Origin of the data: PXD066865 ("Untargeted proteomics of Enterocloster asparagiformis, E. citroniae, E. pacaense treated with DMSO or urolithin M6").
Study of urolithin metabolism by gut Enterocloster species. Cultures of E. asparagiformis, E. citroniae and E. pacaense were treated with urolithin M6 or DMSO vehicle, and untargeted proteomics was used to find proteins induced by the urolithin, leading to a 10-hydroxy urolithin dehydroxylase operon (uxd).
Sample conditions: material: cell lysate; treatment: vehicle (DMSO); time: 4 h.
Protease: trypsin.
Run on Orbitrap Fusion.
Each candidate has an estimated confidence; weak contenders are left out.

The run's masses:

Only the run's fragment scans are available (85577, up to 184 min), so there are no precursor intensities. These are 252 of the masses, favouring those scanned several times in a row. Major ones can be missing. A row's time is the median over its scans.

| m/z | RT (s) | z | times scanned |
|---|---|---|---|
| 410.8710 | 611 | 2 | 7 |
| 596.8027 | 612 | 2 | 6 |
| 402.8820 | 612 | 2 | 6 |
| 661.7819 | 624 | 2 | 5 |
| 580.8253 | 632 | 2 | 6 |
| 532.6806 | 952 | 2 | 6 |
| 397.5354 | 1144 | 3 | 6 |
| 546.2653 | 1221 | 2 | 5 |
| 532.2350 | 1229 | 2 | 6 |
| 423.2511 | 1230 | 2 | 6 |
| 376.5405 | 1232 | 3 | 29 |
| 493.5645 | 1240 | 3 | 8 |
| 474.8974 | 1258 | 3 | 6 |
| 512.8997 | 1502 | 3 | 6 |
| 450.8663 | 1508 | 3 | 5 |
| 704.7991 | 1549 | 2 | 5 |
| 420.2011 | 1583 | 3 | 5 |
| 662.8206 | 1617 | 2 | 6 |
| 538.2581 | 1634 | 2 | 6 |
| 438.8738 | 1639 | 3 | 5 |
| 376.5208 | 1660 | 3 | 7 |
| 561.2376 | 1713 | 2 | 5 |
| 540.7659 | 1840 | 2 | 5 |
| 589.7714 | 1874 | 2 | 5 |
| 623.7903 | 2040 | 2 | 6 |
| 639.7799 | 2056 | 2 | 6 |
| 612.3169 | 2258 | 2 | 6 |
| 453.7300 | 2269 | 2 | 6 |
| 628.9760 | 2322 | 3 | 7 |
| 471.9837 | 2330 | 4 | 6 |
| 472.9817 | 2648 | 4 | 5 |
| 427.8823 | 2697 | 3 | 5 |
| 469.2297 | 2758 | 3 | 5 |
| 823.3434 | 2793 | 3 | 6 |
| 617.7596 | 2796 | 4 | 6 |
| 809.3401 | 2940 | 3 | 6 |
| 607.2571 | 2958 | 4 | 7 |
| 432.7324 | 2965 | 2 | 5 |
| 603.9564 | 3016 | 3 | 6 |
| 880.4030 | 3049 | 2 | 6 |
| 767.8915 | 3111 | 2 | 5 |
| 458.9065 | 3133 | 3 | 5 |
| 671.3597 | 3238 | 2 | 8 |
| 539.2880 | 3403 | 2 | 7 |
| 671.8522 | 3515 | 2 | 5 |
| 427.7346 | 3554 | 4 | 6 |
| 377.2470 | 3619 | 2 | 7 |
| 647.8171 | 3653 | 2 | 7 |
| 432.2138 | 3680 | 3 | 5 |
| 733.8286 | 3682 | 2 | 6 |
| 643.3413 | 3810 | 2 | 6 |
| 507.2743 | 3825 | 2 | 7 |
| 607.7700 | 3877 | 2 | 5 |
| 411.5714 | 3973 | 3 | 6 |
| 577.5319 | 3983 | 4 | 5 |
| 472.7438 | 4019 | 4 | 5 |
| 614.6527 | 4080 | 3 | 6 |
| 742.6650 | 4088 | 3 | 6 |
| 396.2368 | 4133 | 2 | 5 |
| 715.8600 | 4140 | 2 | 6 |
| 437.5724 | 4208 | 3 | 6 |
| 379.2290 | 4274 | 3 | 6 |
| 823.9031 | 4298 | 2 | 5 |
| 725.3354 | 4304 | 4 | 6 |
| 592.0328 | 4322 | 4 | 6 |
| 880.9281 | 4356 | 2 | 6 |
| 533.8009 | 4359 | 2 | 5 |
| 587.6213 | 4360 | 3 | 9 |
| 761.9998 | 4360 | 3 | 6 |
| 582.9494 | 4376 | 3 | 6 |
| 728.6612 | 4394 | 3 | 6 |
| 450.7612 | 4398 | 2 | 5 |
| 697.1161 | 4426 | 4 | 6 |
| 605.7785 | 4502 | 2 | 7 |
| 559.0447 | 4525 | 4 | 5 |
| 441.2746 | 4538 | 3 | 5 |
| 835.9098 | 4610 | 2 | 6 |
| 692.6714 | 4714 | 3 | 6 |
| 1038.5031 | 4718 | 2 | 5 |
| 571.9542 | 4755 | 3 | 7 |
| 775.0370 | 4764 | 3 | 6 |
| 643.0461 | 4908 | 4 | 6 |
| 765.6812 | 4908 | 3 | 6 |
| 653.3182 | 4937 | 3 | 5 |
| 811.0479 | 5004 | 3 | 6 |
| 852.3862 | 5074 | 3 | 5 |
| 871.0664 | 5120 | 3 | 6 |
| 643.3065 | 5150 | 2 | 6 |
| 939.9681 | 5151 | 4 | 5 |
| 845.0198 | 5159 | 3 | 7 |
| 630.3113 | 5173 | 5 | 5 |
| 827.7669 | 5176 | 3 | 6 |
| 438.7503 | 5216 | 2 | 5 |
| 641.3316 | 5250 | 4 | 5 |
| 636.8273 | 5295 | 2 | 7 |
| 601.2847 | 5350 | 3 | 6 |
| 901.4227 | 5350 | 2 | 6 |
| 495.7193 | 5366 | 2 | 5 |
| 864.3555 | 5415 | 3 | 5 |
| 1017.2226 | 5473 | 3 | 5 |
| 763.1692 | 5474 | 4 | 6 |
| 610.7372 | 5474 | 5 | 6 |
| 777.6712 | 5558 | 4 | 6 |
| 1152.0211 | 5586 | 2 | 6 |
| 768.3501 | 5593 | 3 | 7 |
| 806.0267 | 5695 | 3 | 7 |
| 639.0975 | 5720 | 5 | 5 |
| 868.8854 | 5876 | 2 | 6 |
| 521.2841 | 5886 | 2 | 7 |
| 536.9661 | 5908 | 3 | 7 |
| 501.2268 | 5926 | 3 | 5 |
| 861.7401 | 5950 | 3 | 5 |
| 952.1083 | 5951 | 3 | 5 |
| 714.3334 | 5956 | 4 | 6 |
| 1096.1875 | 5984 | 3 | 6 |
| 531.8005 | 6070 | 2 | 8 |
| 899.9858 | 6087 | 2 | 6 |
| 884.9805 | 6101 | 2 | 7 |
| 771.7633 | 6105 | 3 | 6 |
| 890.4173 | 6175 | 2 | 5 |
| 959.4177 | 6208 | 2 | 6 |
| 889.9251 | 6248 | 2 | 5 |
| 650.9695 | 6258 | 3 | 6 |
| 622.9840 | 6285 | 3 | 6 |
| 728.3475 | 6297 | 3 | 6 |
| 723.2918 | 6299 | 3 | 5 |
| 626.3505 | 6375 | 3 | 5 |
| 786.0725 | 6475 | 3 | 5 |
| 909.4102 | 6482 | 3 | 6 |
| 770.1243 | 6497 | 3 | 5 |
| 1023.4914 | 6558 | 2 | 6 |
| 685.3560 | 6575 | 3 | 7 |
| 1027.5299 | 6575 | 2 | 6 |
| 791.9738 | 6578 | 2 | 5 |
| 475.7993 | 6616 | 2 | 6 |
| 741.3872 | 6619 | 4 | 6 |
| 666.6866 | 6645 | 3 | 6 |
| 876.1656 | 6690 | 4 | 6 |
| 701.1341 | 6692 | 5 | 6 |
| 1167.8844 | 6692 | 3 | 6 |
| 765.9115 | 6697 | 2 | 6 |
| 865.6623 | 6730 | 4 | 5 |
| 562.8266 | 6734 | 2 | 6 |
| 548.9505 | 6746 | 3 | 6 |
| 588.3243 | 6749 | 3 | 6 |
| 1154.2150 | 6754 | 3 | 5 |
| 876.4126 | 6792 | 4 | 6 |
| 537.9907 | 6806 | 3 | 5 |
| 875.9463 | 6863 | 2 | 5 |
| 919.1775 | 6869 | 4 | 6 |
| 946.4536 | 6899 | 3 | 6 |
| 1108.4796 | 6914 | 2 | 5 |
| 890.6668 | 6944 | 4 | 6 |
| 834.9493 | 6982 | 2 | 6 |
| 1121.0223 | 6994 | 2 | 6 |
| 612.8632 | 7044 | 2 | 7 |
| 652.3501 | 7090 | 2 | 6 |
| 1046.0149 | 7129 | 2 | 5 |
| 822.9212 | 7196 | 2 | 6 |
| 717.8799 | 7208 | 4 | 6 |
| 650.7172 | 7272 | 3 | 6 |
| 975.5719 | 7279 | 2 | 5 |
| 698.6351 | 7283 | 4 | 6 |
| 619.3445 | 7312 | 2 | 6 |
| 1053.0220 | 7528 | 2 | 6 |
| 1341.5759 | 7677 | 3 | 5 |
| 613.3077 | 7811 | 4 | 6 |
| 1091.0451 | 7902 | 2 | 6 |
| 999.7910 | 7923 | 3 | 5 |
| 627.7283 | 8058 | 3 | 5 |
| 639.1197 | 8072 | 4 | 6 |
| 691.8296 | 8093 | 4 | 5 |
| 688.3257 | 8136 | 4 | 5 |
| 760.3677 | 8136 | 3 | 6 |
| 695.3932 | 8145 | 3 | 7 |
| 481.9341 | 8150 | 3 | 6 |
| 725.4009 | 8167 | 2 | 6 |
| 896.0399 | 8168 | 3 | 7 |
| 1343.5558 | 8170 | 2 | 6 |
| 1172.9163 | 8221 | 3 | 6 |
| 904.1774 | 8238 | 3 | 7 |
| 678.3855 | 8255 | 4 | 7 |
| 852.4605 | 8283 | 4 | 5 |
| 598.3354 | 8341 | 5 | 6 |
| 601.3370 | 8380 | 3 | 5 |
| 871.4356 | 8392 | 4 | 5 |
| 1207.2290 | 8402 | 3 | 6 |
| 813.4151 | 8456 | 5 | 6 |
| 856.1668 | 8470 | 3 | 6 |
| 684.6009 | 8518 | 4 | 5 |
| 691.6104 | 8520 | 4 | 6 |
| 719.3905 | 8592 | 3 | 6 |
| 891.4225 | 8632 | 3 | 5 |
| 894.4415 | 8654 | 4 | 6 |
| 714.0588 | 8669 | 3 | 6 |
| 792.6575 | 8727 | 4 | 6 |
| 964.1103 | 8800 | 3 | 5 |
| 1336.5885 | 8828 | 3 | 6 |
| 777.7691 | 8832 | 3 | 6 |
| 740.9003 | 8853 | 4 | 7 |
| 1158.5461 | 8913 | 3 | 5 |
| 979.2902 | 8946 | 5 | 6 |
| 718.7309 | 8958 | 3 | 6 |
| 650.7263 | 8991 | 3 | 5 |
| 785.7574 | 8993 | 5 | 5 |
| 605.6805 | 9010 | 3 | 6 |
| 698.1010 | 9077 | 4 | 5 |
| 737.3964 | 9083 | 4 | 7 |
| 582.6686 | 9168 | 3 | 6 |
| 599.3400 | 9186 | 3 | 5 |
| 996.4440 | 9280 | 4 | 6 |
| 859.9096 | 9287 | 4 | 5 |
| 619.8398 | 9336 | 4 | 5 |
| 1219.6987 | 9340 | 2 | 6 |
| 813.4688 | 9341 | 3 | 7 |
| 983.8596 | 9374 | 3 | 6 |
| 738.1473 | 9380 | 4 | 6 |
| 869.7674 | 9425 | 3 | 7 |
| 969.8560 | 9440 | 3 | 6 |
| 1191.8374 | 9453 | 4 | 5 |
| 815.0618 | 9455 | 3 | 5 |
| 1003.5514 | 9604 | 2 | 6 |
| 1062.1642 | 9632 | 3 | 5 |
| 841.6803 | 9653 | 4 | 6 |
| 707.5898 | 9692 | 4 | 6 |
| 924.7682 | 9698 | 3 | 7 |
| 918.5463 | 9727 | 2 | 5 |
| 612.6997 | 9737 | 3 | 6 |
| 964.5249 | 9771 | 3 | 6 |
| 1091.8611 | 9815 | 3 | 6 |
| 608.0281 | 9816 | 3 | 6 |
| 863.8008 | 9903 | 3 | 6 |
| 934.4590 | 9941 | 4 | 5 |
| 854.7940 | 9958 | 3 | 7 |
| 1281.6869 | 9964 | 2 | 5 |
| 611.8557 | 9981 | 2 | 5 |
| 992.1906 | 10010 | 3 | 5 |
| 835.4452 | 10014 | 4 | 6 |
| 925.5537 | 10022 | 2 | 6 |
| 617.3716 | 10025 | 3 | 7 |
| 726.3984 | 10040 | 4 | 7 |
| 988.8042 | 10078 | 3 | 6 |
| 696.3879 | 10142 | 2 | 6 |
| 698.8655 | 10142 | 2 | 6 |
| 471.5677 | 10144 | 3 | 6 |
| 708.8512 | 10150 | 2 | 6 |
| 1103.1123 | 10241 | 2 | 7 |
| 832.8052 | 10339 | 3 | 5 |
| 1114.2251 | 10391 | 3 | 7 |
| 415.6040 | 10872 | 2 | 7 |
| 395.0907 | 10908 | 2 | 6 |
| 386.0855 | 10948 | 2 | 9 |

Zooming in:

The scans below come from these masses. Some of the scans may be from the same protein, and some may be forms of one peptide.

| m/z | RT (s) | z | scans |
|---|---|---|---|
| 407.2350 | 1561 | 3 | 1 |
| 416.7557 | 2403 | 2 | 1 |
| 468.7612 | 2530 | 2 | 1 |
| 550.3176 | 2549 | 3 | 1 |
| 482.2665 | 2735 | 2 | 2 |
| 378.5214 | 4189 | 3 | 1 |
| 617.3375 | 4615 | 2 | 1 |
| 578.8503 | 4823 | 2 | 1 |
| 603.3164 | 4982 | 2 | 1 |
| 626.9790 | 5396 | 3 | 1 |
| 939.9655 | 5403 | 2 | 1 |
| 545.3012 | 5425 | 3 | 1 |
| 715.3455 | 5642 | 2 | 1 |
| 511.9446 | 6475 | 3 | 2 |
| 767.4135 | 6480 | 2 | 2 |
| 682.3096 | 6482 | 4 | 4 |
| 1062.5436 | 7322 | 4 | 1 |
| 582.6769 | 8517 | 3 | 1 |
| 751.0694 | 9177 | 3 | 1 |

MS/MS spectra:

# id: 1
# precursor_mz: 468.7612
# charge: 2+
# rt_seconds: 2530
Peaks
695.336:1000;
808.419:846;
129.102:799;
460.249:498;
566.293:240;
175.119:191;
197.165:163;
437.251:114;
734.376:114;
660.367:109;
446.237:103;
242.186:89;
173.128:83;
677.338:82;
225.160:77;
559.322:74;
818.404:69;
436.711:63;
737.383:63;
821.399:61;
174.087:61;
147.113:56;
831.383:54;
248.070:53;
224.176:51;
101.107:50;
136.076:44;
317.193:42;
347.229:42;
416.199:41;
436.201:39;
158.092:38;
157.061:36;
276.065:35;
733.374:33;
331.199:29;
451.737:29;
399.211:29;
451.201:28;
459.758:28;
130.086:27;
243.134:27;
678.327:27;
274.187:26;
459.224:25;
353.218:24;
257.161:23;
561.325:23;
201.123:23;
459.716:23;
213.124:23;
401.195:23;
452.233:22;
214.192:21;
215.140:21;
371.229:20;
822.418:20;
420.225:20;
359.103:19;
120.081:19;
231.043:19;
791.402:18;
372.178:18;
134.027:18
Call: KLEEYVR
Est. probability: 0.99
Ion assignments: a1 at 101.107, imm. Y at 136.076, y1-NH3 at 158.092, y1 at 175.119, a2 at 214.192, internal-LE-CO at 215.140, b2-H2O at 224.176, b2-NH3 at 225.160, b2 at 242.186, internal-LE at 243.134, y2-NH3 at 257.161, y2 at 274.187, b3-H2O at 353.218, b3 at 371.229, internal-LEE at 372.178, y3-NH3 at 420.225, y3 at 437.251, prec-H2O++ at 459.758, prec-NH3++ at 460.249, y4 at 566.293, y5 at 695.336, y6 at 808.419

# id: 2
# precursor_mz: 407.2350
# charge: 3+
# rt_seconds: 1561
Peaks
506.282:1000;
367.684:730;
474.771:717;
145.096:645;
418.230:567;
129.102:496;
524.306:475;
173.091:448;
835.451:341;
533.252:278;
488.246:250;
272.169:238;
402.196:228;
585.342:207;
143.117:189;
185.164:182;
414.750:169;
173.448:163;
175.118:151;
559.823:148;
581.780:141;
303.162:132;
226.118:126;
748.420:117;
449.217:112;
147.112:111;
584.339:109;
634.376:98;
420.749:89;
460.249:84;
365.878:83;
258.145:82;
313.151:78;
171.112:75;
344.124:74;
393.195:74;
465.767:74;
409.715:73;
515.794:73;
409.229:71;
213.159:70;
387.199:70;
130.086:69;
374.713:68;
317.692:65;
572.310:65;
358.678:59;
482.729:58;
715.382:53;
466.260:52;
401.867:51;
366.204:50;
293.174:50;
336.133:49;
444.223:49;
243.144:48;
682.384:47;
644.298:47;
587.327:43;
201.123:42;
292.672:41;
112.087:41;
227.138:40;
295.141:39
Call: TAVLSNKPHPR
Est. probability: 0.99
Ion assignments: imm. R-NH3 at 112.087, internal-AV-CO at 143.117, a2 at 145.096, internal-AV at 171.112, b2 at 173.091, y1 at 175.118, internal-VL-CO at 185.164, internal-LS at 201.123, internal-VL at 213.159, internal-NK at 243.144, y2 at 272.169, y5++ at 317.692, y6-NH3++ at 366.204, y6++ at 374.713, y3 at 409.229, y7-NH3++ at 409.715, y7++ at 418.230, y4 at 506.282, y9-NH3++ at 515.794, y9++ at 524.306, y10++ at 559.823, y5 at 634.376, y6 at 748.420, y7 at 835.451

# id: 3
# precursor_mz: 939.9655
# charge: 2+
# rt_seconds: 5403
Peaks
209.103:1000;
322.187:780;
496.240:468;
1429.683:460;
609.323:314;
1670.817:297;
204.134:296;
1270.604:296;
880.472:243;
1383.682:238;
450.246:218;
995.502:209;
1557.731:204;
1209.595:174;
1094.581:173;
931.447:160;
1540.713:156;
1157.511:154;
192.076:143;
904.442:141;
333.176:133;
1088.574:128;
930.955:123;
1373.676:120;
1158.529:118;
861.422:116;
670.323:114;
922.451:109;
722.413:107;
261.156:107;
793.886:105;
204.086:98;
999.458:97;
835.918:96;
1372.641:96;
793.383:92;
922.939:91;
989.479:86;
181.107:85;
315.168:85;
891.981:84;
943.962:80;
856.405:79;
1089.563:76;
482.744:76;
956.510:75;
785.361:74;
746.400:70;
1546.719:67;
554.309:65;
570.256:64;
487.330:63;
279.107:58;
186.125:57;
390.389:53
Call: AHLQGYDVDSAIIYEGK
Est. probability: 0.99
Ion assignments: a2 at 181.107, y2-H2O at 186.125, y2 at 204.134, b2 at 209.103, y3-H2O at 315.168, b3 at 322.187, y3 at 333.176, b4 at 450.246, y4 at 496.240, b11-H2O++ at 570.256, y5 at 609.323, b6 at 670.323, y6 at 722.413, b7 at 785.361, y15++ at 835.918, y8 at 880.472, y16++ at 904.442, prec-H2O++ at 930.955, prec-NH3++ at 931.447, y9 at 995.502, b9 at 999.458, y10 at 1094.581, b11 at 1157.511, y11 at 1209.595, b12 at 1270.604, y12 at 1372.641, b13 at 1383.682, y13 at 1429.683, y14-NH3 at 1540.713, y14 at 1557.731, y15 at 1670.817

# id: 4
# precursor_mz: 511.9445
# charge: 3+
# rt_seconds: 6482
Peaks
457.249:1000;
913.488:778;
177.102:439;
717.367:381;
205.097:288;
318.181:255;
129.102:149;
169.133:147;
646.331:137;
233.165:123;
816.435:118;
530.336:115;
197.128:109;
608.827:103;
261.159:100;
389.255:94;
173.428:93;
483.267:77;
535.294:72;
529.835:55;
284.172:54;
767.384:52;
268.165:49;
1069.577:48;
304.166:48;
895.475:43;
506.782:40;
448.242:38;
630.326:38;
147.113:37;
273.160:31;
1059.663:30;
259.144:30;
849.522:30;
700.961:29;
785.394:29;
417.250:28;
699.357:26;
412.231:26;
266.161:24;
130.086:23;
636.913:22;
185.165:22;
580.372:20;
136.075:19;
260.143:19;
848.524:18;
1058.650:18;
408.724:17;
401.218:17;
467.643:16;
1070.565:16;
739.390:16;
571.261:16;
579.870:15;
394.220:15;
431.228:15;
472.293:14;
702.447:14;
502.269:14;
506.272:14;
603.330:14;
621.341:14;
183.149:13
Call: GFIFGVPVAYAQHK
Est. probability: 0.99
Ion assignments: y1-H2O at 129.102, y1-NH3 at 130.086, imm. Y at 136.075, y1 at 147.113, internal-VP-CO at 169.133, a2 at 177.102, internal-VP at 197.128, b2 at 205.097, internal-FI-CO at 233.165, internal-FI at 261.159, y2-H2O at 266.161, internal-PVA at 268.165, y2 at 284.172, internal-FGV at 304.166, b3 at 318.181, y3-H2O at 394.220, internal-FGVP at 401.218, y7++ at 408.724, y3 at 412.231, internal-IFGV at 417.250, internal-PVAY at 431.228, y8++ at 457.249, y4 at 483.267, internal-PVAYA at 502.269, prec-NH3+++ at 506.272, y9++ at 506.782, y10++ at 535.294, b6-H2O at 603.330, y11++ at 608.827, b6 at 621.341, internal-PVAYAQ at 630.326, y5 at 646.331, y6 at 717.367, y7 at 816.435, y8 at 913.488, y10 at 1069.577

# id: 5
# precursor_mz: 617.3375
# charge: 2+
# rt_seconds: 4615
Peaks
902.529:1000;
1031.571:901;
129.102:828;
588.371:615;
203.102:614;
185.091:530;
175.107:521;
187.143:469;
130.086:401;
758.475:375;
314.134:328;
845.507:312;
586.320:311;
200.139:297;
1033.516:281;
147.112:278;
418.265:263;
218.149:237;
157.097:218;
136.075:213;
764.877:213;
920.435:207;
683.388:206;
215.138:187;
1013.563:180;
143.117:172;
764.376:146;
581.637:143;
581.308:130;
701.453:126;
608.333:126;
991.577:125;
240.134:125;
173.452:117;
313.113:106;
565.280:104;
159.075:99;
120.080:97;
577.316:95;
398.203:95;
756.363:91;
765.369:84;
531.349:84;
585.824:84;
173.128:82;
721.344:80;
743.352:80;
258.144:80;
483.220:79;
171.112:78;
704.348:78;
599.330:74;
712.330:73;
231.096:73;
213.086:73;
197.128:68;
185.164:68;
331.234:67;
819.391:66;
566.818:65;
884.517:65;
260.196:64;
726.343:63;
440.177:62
Call: TTEGSGLGLSIAK
Est. probability: 0.99
Ion assignments: y1-H2O at 129.102, y1-NH3 at 130.086, internal-GL-CO at 143.117, y1 at 147.112, internal-GL at 171.112, a2 at 175.107, b2-H2O at 185.091, y2-H2O at 200.139, b2 at 203.102, internal-TE-H2O at 213.086, y2 at 218.149, internal-TE at 231.096, internal-SGL-H2O at 240.134, internal-SGL at 258.144, b3-H2O at 314.134, y3 at 331.234, y4 at 418.265, y5 at 531.349, y12++ at 566.818, y6 at 588.371, prec-H2O++ at 608.333, y7 at 701.453, y8 at 758.475, y9 at 845.507, y10-H2O at 884.517, y10 at 902.529, y11-H2O at 1013.563, y11 at 1031.571

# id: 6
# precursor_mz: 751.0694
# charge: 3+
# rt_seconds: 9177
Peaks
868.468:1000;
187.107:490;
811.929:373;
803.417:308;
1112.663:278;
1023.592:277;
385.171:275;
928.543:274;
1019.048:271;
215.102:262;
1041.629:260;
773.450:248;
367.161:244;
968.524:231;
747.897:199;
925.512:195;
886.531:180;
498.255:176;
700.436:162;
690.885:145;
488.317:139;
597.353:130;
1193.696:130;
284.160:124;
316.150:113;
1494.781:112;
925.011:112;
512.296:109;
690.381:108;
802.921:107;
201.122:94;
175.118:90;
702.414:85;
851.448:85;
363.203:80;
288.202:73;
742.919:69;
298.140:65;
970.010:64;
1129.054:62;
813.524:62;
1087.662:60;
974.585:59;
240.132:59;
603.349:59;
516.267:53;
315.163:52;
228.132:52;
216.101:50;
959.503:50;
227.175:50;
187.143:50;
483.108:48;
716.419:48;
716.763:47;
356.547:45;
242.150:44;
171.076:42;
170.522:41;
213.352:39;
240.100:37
Call: DVTSILQDADGLHLAVDSLIR
Est. probability: 0.99
Ion assignments: y1 at 175.118, a2 at 187.107, internal-VT at 201.122, b2 at 215.102, internal-IL at 227.175, internal-LQ at 242.150, y2 at 288.202, b3-H2O at 298.140, b3 at 316.150, b4-H2O at 385.171, y4 at 488.317, b5-H2O at 498.255, y9++ at 512.296, b5 at 516.267, y11++ at 597.353, y5 at 603.349, y13++ at 690.381, y13++ M+1 at 690.885, y6 at 702.414, y14++ at 747.897, y7 at 773.450, y15-H2O++ at 802.921, y15-NH3++ at 803.417, y15++ at 811.929, y16++ at 868.468, y8 at 886.531, y17++ at 925.011, y17++ M+1 at 925.512, y18++ at 968.524, y19++ at 1019.048, y9 at 1023.592, y11 at 1193.696, y14 at 1494.781

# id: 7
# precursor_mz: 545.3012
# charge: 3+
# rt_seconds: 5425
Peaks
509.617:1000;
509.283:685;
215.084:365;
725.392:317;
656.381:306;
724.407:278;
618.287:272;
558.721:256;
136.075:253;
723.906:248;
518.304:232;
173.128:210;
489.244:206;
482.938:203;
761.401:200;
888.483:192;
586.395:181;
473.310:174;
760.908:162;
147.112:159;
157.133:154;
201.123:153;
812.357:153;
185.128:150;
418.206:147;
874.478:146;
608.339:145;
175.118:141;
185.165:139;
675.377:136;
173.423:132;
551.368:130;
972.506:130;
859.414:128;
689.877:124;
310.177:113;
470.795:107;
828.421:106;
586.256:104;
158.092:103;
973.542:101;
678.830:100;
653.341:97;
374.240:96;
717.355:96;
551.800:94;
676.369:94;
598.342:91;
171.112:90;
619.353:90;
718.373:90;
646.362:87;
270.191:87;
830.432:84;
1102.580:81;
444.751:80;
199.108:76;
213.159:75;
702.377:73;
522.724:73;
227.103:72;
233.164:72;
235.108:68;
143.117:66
Call: IAAYLEVLDQKSQR
Est. probability: 0.99
Ion assignments: imm. Y at 136.075, a2 at 157.133, y1-NH3 at 158.092, y1 at 175.118, b2 at 185.128, y4 at 518.304, y9++ at 551.800, y10++ at 608.339, y5 at 646.362, y11++ at 689.877, y12++ at 725.392, y13++ at 760.908, y6 at 761.401, y7 at 874.478, y8 at 973.542, y9 at 1102.580

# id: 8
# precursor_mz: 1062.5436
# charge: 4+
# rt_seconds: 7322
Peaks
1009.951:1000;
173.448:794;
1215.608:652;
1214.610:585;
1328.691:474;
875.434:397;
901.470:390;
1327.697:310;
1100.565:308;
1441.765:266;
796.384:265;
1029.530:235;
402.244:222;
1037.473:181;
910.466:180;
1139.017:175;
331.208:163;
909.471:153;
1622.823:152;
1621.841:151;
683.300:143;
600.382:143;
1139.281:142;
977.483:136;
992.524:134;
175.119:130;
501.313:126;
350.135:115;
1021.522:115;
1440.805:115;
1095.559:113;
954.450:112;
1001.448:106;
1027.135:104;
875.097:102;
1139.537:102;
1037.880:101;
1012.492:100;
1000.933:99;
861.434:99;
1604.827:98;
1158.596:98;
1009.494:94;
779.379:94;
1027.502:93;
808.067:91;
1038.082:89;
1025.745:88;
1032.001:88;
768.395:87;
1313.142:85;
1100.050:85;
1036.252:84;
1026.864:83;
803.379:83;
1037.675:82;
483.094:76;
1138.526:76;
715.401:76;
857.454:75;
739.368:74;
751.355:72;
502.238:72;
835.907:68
Call: no peptide assigned
A peptide near this m/z would explain some peaks: GIYGEYLINAQGEDVVAGVR (2+, m/z 1062.04): y1 at 175.119, y3 at 331.208, y4 at 402.244, y5 at 501.313, y6 at 600.382, b6 at 683.300, b7 at 796.384, y9 at 901.470, b8 at 909.471, y10 at 1029.530, y11 at 1100.565, y12 at 1214.610, y13 at 1327.697

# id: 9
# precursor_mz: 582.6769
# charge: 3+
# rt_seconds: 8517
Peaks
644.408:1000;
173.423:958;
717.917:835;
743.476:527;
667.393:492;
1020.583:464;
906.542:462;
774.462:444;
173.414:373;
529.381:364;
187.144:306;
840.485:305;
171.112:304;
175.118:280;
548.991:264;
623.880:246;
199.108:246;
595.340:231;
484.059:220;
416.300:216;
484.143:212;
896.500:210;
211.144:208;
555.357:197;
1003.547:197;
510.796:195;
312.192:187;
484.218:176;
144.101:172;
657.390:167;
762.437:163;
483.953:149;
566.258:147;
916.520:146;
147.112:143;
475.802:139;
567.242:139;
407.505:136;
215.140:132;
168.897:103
Call: TPLTSIINYVDLLKR
Est. probability: 0.99
Ion assignments: a2 at 171.112, y1 at 175.118, internal-LT-CO at 187.144, b2 at 199.108, internal-PL at 211.144, internal-LT at 215.140, b3 at 312.192, y3 at 416.300, y8++ at 510.796, y4 at 529.381, y14+++ at 548.991, b6-H2O at 595.340, y10++ at 623.880, y5 at 644.408, y11++ at 667.393, y12++ at 717.917, y6 at 743.476, y13++ at 774.462, b8 at 840.485, y7 at 906.542, b9 at 1003.547, y8 at 1020.583

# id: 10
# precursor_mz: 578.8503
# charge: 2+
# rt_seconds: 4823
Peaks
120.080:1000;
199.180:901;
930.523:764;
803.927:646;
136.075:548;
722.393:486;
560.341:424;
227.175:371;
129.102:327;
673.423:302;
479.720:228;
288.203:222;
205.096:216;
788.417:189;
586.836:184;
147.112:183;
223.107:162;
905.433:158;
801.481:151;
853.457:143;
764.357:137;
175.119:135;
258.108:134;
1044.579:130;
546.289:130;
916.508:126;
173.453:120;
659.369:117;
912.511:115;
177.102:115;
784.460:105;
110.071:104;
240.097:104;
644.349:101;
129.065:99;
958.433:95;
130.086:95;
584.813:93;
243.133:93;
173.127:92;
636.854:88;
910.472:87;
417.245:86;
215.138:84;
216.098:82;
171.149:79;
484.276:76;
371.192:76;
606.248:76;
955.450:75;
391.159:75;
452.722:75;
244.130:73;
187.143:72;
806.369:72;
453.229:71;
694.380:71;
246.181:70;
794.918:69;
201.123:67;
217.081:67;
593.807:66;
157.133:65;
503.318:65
Call: LIEQLGGTVVK
Est. probability: 0.99
Ion assignments: y1-H2O at 129.102, y1-NH3 at 130.086, y1 at 147.112, a2 at 199.180, internal-GGT at 216.098, b2 at 227.175, y2 at 246.181, internal-IEQ at 371.192, b4 at 484.276, y5 at 503.318, y6 at 560.341, y7 at 673.423, b7-NH3 at 694.380, y8-NH3 at 784.460, y8 at 801.481, y9-H2O at 912.511, y9 at 930.523
Further peaks fit a co-eluting peptide: FGADTNVYGVDKQKEIEEIR (4+, m/z 578.54): y1 at 175.119, b2 at 205.096, y2 at 288.203, b4 at 391.159, y3 at 417.245, y4 at 546.289, b6 at 606.248, y5 at 659.369, y6 at 788.417, y7 at 916.508

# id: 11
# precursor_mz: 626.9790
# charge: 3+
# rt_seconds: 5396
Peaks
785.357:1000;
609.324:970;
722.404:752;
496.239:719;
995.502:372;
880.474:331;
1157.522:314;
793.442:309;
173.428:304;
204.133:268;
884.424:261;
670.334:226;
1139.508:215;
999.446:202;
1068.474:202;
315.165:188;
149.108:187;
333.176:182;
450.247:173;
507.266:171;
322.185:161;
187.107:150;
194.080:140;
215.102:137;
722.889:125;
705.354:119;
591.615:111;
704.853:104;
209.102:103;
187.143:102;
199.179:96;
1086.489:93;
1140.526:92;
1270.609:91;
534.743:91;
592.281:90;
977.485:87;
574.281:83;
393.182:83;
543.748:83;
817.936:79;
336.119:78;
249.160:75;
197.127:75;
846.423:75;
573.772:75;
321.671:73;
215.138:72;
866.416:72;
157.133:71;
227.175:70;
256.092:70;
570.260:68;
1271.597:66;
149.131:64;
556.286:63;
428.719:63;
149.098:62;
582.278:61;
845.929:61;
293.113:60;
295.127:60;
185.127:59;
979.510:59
The same neutral mass as scan 3, in a different charge state and at about the same time. Recurring here: that scan's b12, y2, y3, y4, y5, y6, y8 and y9.
Call: AHLQGYDVDSAIIYEGK
Est. probability: 0.99
Ion assignments: internal-AI-CO at 157.133, internal-AI at 185.127, y2-NH3 at 187.107, internal-II-CO at 199.179, y2 at 204.133, b2 at 209.102, internal-DV at 215.102, internal-II at 227.175, internal-YE at 293.113, y3-H2O at 315.165, b3 at 322.185, y3 at 333.176, internal-GYD at 336.119, b7++ at 393.182, b4 at 450.247, y4 at 496.239, b5 at 507.266, b10-H2O++ at 534.743, b10++ at 543.748, b11-H2O++ at 570.260, y5 at 609.324, b6 at 670.334, y6 at 722.404, b7 at 785.357, y7 at 793.442, b8-H2O at 866.416, y8 at 880.474, b8 at 884.424, y9-H2O at 977.485, y9 at 995.502, b9 at 999.446, b10-H2O at 1068.474, b10 at 1086.489, b11-H2O at 1139.508, b11 at 1157.522, b12 at 1270.609

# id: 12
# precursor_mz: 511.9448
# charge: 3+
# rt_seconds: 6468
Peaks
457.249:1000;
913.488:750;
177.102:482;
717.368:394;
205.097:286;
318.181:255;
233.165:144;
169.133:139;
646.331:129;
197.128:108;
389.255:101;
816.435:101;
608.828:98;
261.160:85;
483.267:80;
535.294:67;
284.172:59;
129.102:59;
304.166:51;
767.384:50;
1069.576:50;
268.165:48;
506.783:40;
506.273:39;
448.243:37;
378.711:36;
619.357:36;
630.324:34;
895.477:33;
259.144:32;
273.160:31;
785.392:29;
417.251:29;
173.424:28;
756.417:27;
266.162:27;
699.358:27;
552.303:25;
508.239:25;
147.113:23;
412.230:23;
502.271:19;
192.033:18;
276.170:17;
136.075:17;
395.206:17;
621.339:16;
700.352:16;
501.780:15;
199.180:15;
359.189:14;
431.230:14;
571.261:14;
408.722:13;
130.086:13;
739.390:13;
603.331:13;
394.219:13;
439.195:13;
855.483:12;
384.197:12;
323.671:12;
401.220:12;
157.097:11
The same precursor as scan 4 and at about the same time. Shared peaks include scan 4's y7, y7++, y8, y8++, y9++, y10, y10++ and y11++.
Call: GFIFGVPVAYAQHK
Est. probability: 0.99
Ion assignments: y1-H2O at 129.102, y1-NH3 at 130.086, imm. Y at 136.075, y1 at 147.113, internal-GV at 157.097, internal-VP-CO at 169.133, a2 at 177.102, internal-VP at 197.128, b2 at 205.097, internal-FI-CO at 233.165, internal-FI at 261.160, y2-H2O at 266.162, internal-PVA at 268.165, y2 at 284.172, internal-FGV at 304.166, b3 at 318.181, y5++ at 323.671, y6++ at 359.189, y3-H2O at 394.219, y3-NH3 at 395.206, internal-FGVP at 401.220, y7++ at 408.722, y3 at 412.230, internal-IFGV at 417.251, internal-PVAY at 431.230, y8++ at 457.249, y4 at 483.267, prec-NH3+++ at 506.273, y9++ at 506.783, y10++ at 535.294, b6-H2O at 603.331, y11++ at 608.828, b6 at 621.339, internal-PVAYAQ at 630.324, y5 at 646.331, y6 at 717.368, y7 at 816.435, y8 at 913.488, y10 at 1069.576

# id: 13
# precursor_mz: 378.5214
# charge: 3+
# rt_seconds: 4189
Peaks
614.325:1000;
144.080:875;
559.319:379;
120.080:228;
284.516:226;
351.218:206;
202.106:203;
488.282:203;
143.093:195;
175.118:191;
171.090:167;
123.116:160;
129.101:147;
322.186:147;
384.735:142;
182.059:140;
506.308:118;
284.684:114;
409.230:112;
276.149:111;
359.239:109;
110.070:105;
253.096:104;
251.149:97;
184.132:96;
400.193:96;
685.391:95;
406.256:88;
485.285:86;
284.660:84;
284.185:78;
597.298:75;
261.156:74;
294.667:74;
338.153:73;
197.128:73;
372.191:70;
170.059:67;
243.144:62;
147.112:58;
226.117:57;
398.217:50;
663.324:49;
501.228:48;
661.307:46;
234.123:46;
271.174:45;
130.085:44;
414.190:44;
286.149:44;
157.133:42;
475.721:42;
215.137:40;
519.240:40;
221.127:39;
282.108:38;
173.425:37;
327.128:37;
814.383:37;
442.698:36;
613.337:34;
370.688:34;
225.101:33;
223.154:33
Call: no confident match

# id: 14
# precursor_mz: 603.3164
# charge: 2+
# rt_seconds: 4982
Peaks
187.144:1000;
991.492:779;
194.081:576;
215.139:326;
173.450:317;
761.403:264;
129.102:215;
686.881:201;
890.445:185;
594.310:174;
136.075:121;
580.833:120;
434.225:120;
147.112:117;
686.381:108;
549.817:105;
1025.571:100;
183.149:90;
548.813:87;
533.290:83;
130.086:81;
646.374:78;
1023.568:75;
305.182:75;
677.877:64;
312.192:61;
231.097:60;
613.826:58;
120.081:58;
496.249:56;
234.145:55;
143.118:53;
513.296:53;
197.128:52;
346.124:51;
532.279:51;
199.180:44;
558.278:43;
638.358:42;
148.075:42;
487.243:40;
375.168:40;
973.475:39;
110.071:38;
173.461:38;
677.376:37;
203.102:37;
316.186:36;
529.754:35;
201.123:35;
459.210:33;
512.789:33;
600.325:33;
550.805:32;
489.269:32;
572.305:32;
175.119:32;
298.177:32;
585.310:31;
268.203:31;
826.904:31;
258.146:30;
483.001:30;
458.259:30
Call: TLTEDLVEASK
Est. probability: 0.99
Ion assignments: y1-H2O at 129.102, y1-NH3 at 130.086, y1 at 147.112, a2 at 187.144, b2-H2O at 197.128, internal-TE-CO at 203.102, b2 at 215.139, internal-TE at 231.097, y2 at 234.145, y5-H2O++ at 258.146, b3-H2O at 298.177, y3 at 305.182, b3 at 316.186, internal-TED at 346.124, y4 at 434.225, internal-LTED at 459.210, y9-H2O++ at 487.243, y9++ at 496.249, y5 at 533.290, prec-H2O++ at 594.310, y6 at 646.374, y7 at 761.403, y8 at 890.445, y9-H2O at 973.475, y9 at 991.492

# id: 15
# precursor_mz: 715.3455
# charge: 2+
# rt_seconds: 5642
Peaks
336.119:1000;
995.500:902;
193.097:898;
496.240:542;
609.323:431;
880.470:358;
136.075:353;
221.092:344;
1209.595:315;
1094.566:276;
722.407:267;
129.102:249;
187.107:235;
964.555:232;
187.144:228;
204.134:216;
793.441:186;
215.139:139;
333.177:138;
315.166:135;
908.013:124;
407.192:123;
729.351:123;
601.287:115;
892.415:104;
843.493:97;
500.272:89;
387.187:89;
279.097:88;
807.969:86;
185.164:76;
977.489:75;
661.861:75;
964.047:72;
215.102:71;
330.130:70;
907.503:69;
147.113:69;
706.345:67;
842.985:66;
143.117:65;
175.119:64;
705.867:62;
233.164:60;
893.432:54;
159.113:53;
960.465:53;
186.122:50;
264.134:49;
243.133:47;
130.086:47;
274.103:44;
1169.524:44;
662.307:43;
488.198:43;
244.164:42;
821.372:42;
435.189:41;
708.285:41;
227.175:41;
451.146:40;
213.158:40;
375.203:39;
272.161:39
Against scan 11, the neutral mass is about 449.24 Da lighter. Shared peaks include that scan's y2, y3, y4, y5, y6, y7, y8 and y9. Moved by the same mass: that scan's b6 to 221.092 (b2 here), b7 to 336.119 (b3 here), b8 to 435.189 (b4 here), b11 to 708.285 (b7 here), b12 to 821.372 (b8 here).
Call: GYDVDSAIIYEGK
Est. probability: 0.99
Ion assignments: y1-H2O at 129.102, y1-NH3 at 130.086, imm. Y at 136.075, y1 at 147.113, y2-H2O at 186.122, y2-NH3 at 187.107, a2 at 193.097, y2 at 204.134, internal-DV at 215.102, b2 at 221.092, internal-II at 227.175, internal-SAI at 272.161, internal-DSA at 274.103, internal-YD at 279.097, y3-H2O at 315.166, internal-DVD at 330.130, y3 at 333.177, b3 at 336.119, internal-DSAI at 387.187, a4 at 407.192, b4 at 435.189, y4 at 496.240, y5 at 609.323, prec-H2O++ at 706.345, b7 at 708.285, y6 at 722.407, y7 at 793.441, b8 at 821.372, y8 at 880.470, y9-H2O at 977.489, y9 at 995.500, y10 at 1094.566, y11 at 1209.595

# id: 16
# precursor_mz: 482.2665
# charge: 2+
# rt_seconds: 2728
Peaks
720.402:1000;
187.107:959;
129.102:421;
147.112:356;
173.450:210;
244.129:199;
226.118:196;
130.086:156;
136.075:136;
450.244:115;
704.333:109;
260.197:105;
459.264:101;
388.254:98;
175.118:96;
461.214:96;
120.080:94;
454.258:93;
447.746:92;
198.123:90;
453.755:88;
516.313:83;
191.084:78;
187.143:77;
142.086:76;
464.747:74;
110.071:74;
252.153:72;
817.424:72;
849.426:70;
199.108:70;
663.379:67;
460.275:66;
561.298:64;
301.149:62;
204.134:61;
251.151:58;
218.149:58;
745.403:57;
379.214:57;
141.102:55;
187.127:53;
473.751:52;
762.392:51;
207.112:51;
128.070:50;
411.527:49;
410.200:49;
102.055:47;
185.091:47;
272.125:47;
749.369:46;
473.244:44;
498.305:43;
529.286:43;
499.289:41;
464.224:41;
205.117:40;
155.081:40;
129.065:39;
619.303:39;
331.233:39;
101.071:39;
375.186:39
Call: no peptide assigned

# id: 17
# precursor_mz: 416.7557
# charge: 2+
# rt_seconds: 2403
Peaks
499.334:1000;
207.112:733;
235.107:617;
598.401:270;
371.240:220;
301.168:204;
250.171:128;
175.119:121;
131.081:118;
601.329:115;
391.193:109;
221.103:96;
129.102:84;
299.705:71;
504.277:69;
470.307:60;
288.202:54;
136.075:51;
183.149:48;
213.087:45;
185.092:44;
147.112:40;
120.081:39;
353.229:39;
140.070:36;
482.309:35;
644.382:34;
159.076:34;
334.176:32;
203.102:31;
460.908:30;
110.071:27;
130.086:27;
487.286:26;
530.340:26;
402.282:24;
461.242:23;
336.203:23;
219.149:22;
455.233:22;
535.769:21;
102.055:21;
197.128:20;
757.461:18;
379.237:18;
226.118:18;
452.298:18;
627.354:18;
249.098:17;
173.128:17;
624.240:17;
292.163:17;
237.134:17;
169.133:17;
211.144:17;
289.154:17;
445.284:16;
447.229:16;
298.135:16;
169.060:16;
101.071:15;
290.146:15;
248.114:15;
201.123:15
Call: SFVPVRK
Est. probability: 0.95
Ion assignments: imm. F at 120.081, y1-H2O at 129.102, y1-NH3 at 130.086, y1 at 147.112, internal-VP-CO at 169.133, internal-VP at 197.128, a2 at 207.112, b2 at 235.107, y4++ at 250.171, y5++ at 299.705, b3 at 334.176, internal-PVR at 353.229, y3 at 402.282, internal-VPVR at 452.298, y4-NH3 at 482.309, y4 at 499.334, y5 at 598.401

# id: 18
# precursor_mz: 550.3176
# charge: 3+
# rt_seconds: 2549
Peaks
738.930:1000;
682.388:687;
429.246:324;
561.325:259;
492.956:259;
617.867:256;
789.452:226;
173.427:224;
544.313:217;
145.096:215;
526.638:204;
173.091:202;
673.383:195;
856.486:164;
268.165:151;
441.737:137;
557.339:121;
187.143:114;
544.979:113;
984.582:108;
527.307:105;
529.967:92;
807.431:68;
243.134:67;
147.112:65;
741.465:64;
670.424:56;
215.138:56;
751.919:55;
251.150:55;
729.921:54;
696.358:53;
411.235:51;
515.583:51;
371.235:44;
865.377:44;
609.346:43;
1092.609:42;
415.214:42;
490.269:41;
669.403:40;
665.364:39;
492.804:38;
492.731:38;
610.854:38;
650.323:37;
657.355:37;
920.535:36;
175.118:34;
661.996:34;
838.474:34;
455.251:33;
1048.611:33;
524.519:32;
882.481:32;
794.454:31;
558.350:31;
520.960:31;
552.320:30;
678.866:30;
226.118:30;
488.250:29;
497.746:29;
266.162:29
Call: ATIEIHKDAIKPGQK
Est. probability: 0.99
Ion assignments: a2 at 145.096, y1 at 147.112, b2 at 173.091, internal-TI-CO at 187.143, internal-TI at 215.138, internal-IE at 243.134, internal-IH at 251.150, internal-HK at 266.162, b3-H2O at 268.165, y7++ at 371.235, y4-H2O at 411.235, b4 at 415.214, y4 at 429.246, b9++ at 490.269, y9++ at 492.804, y13+++ at 492.956, y14+++ at 526.638, prec-H2O+++ at 544.313, y10-H2O++ at 552.320, y5 at 557.339, y10++ at 561.325, y11-NH3++ at 609.346, b11++ at 610.854, y11++ at 617.867, b6 at 665.364, y6 at 670.424, y12-H2O++ at 673.383, y12++ at 682.388, y13-H2O++ at 729.921, y13++ at 738.930, y7 at 741.465, b14++ at 751.919, y14++ at 789.452, y8-H2O at 838.474, y8 at 856.486, y9 at 984.582, b10 at 1092.609

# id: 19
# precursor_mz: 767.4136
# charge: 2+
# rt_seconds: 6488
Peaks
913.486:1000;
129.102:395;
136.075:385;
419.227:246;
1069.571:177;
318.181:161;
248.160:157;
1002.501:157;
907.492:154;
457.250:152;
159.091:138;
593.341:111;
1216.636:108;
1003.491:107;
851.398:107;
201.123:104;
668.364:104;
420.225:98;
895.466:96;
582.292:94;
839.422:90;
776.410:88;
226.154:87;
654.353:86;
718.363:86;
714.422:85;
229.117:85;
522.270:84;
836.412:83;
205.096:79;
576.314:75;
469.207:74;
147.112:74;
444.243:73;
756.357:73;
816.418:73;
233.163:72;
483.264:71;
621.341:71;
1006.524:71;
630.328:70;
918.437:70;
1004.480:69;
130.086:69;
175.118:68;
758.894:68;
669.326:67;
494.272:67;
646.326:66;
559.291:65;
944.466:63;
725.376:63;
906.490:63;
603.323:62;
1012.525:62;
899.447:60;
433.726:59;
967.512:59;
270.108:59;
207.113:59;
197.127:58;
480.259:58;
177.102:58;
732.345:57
Same neutral mass as scan 12, at another charge and at about the same time. The peaks in common include that scan's b3, b6, y1, y4, y5, y8, y8++ and y10.
Call: GFIFGVPVAYAQHK
Est. probability: 0.99
Ion assignments: y1-H2O at 129.102, y1-NH3 at 130.086, imm. Y at 136.075, y1 at 147.112, a2 at 177.102, b2 at 205.096, b3 at 318.181, y8++ at 457.250, y4 at 483.264, a5 at 494.272, b5 at 522.270, a6 at 593.341, b6-H2O at 603.323, b6 at 621.341, y5 at 646.326, prec-NH3++ at 758.894, y8 at 913.486, y10 at 1069.571, y11 at 1216.636

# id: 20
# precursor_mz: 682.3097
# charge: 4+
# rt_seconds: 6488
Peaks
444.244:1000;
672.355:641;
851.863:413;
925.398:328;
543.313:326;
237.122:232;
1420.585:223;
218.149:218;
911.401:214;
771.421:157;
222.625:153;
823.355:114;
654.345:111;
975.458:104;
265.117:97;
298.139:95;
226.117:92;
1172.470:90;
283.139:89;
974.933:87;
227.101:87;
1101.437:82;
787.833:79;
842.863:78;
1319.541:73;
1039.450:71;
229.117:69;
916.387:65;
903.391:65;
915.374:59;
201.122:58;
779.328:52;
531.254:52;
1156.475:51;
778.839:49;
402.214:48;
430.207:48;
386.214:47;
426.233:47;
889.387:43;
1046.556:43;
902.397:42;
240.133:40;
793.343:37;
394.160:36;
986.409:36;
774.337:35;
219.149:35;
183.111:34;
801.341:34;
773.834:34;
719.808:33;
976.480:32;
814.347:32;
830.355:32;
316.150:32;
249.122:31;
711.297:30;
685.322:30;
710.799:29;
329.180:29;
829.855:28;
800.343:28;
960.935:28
Call: unidentified

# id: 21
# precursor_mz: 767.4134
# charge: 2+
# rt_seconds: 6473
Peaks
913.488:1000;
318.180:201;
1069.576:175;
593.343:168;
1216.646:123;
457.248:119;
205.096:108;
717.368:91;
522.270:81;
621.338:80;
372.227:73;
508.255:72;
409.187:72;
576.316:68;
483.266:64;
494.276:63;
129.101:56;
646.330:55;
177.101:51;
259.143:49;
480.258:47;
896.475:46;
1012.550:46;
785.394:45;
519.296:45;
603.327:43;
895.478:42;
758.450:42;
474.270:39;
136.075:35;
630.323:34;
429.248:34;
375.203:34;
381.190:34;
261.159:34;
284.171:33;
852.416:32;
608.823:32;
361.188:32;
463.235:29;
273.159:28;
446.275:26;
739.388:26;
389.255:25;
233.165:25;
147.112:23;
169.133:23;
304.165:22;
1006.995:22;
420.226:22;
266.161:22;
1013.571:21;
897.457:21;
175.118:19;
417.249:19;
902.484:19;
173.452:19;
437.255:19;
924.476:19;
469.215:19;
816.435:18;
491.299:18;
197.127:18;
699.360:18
Same neutral mass as scan 12, at another charge and at about the same time. The peaks in common include scan 12's y4, y5, y6, y7, y8, y8++, y10 and y11++.
Call: GFIFGVPVAYAQHK
Est. probability: 0.99
Ion assignments: y1-H2O at 129.101, imm. Y at 136.075, y1 at 147.112, internal-VP-CO at 169.133, a2 at 177.101, internal-VP at 197.127, b2 at 205.096, internal-FI-CO at 233.165, internal-FI at 261.159, y2-H2O at 266.161, y2 at 284.171, internal-FGV at 304.165, b3 at 318.180, internal-IFGV at 417.249, y8++ at 457.248, y4 at 483.266, a5 at 494.276, b5 at 522.270, a6 at 593.343, b6-H2O at 603.327, y11++ at 608.823, b6 at 621.338, internal-PVAYAQ at 630.323, y5 at 646.330, y6 at 717.368, y7 at 816.435, y8 at 913.488, y9 at 1012.550, y10 at 1069.576, y11 at 1216.646

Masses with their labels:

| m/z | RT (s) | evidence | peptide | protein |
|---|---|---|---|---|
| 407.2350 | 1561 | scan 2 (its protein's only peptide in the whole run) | TAVLSNKPHPR | HAD family hydrolase (A0ABV1DG80) (rests on one peptide) |
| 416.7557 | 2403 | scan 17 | SFVPVRK | apt |
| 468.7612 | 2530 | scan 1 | KLEEYVR | apt |
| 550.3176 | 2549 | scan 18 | ATIEIHKDAIKPGQK | apt |
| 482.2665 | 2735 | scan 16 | no label | - |
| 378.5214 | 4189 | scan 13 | no label | - |
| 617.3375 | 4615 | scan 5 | TTEGSGLGLSIAK | histidine kinase (A0AA41FE00) |
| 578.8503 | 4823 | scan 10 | LIEQLGGTVVK | apt |
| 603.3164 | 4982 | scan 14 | TLTEDLVEASK | histidine kinase (A0AA41FE00) |
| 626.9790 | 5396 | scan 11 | AHLQGYDVDSAIIYEGK | apt |
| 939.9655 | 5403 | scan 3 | AHLQGYDVDSAIIYEGK | apt |
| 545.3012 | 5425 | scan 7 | IAAYLEVLDQKSQR | histidine kinase (A0AA41FE00) |
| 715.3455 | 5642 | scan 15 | GYDVDSAIIYEGK | apt |
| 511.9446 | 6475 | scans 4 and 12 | GFIFGVPVAYAQHK | apt |
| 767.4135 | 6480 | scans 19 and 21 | GFIFGVPVAYAQHK | apt |
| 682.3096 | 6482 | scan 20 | no label | - |
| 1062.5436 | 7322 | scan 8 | no label | - |
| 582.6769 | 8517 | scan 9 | TPLTSIINYVDLLKR | histidine kinase (A0AA41FE00) |
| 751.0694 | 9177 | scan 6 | DVTSILQDADGLHLAVDSLIR | apt |

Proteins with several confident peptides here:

- Scans 1, 3, 4, 6, 10, 11, 12, 15, 17, 18, 19 and 21: 8 peptides of Adenine phosphoribosyltransferase (apt, C0CUW1, [Clostridium] asparagiforme). These scans cover residues 56-62, 76-96, 113-133, 153-167, 187-197 and 211-227 of its 227 residues.
- Scans 5, 7, 9 and 14: 4 peptides of histidine kinase (GPL26_08010, A0AA41FE00, Enterocloster citroniae). These scans cover residues 557-571, 579-592, 595-605 and 723-735 of its 819 residues.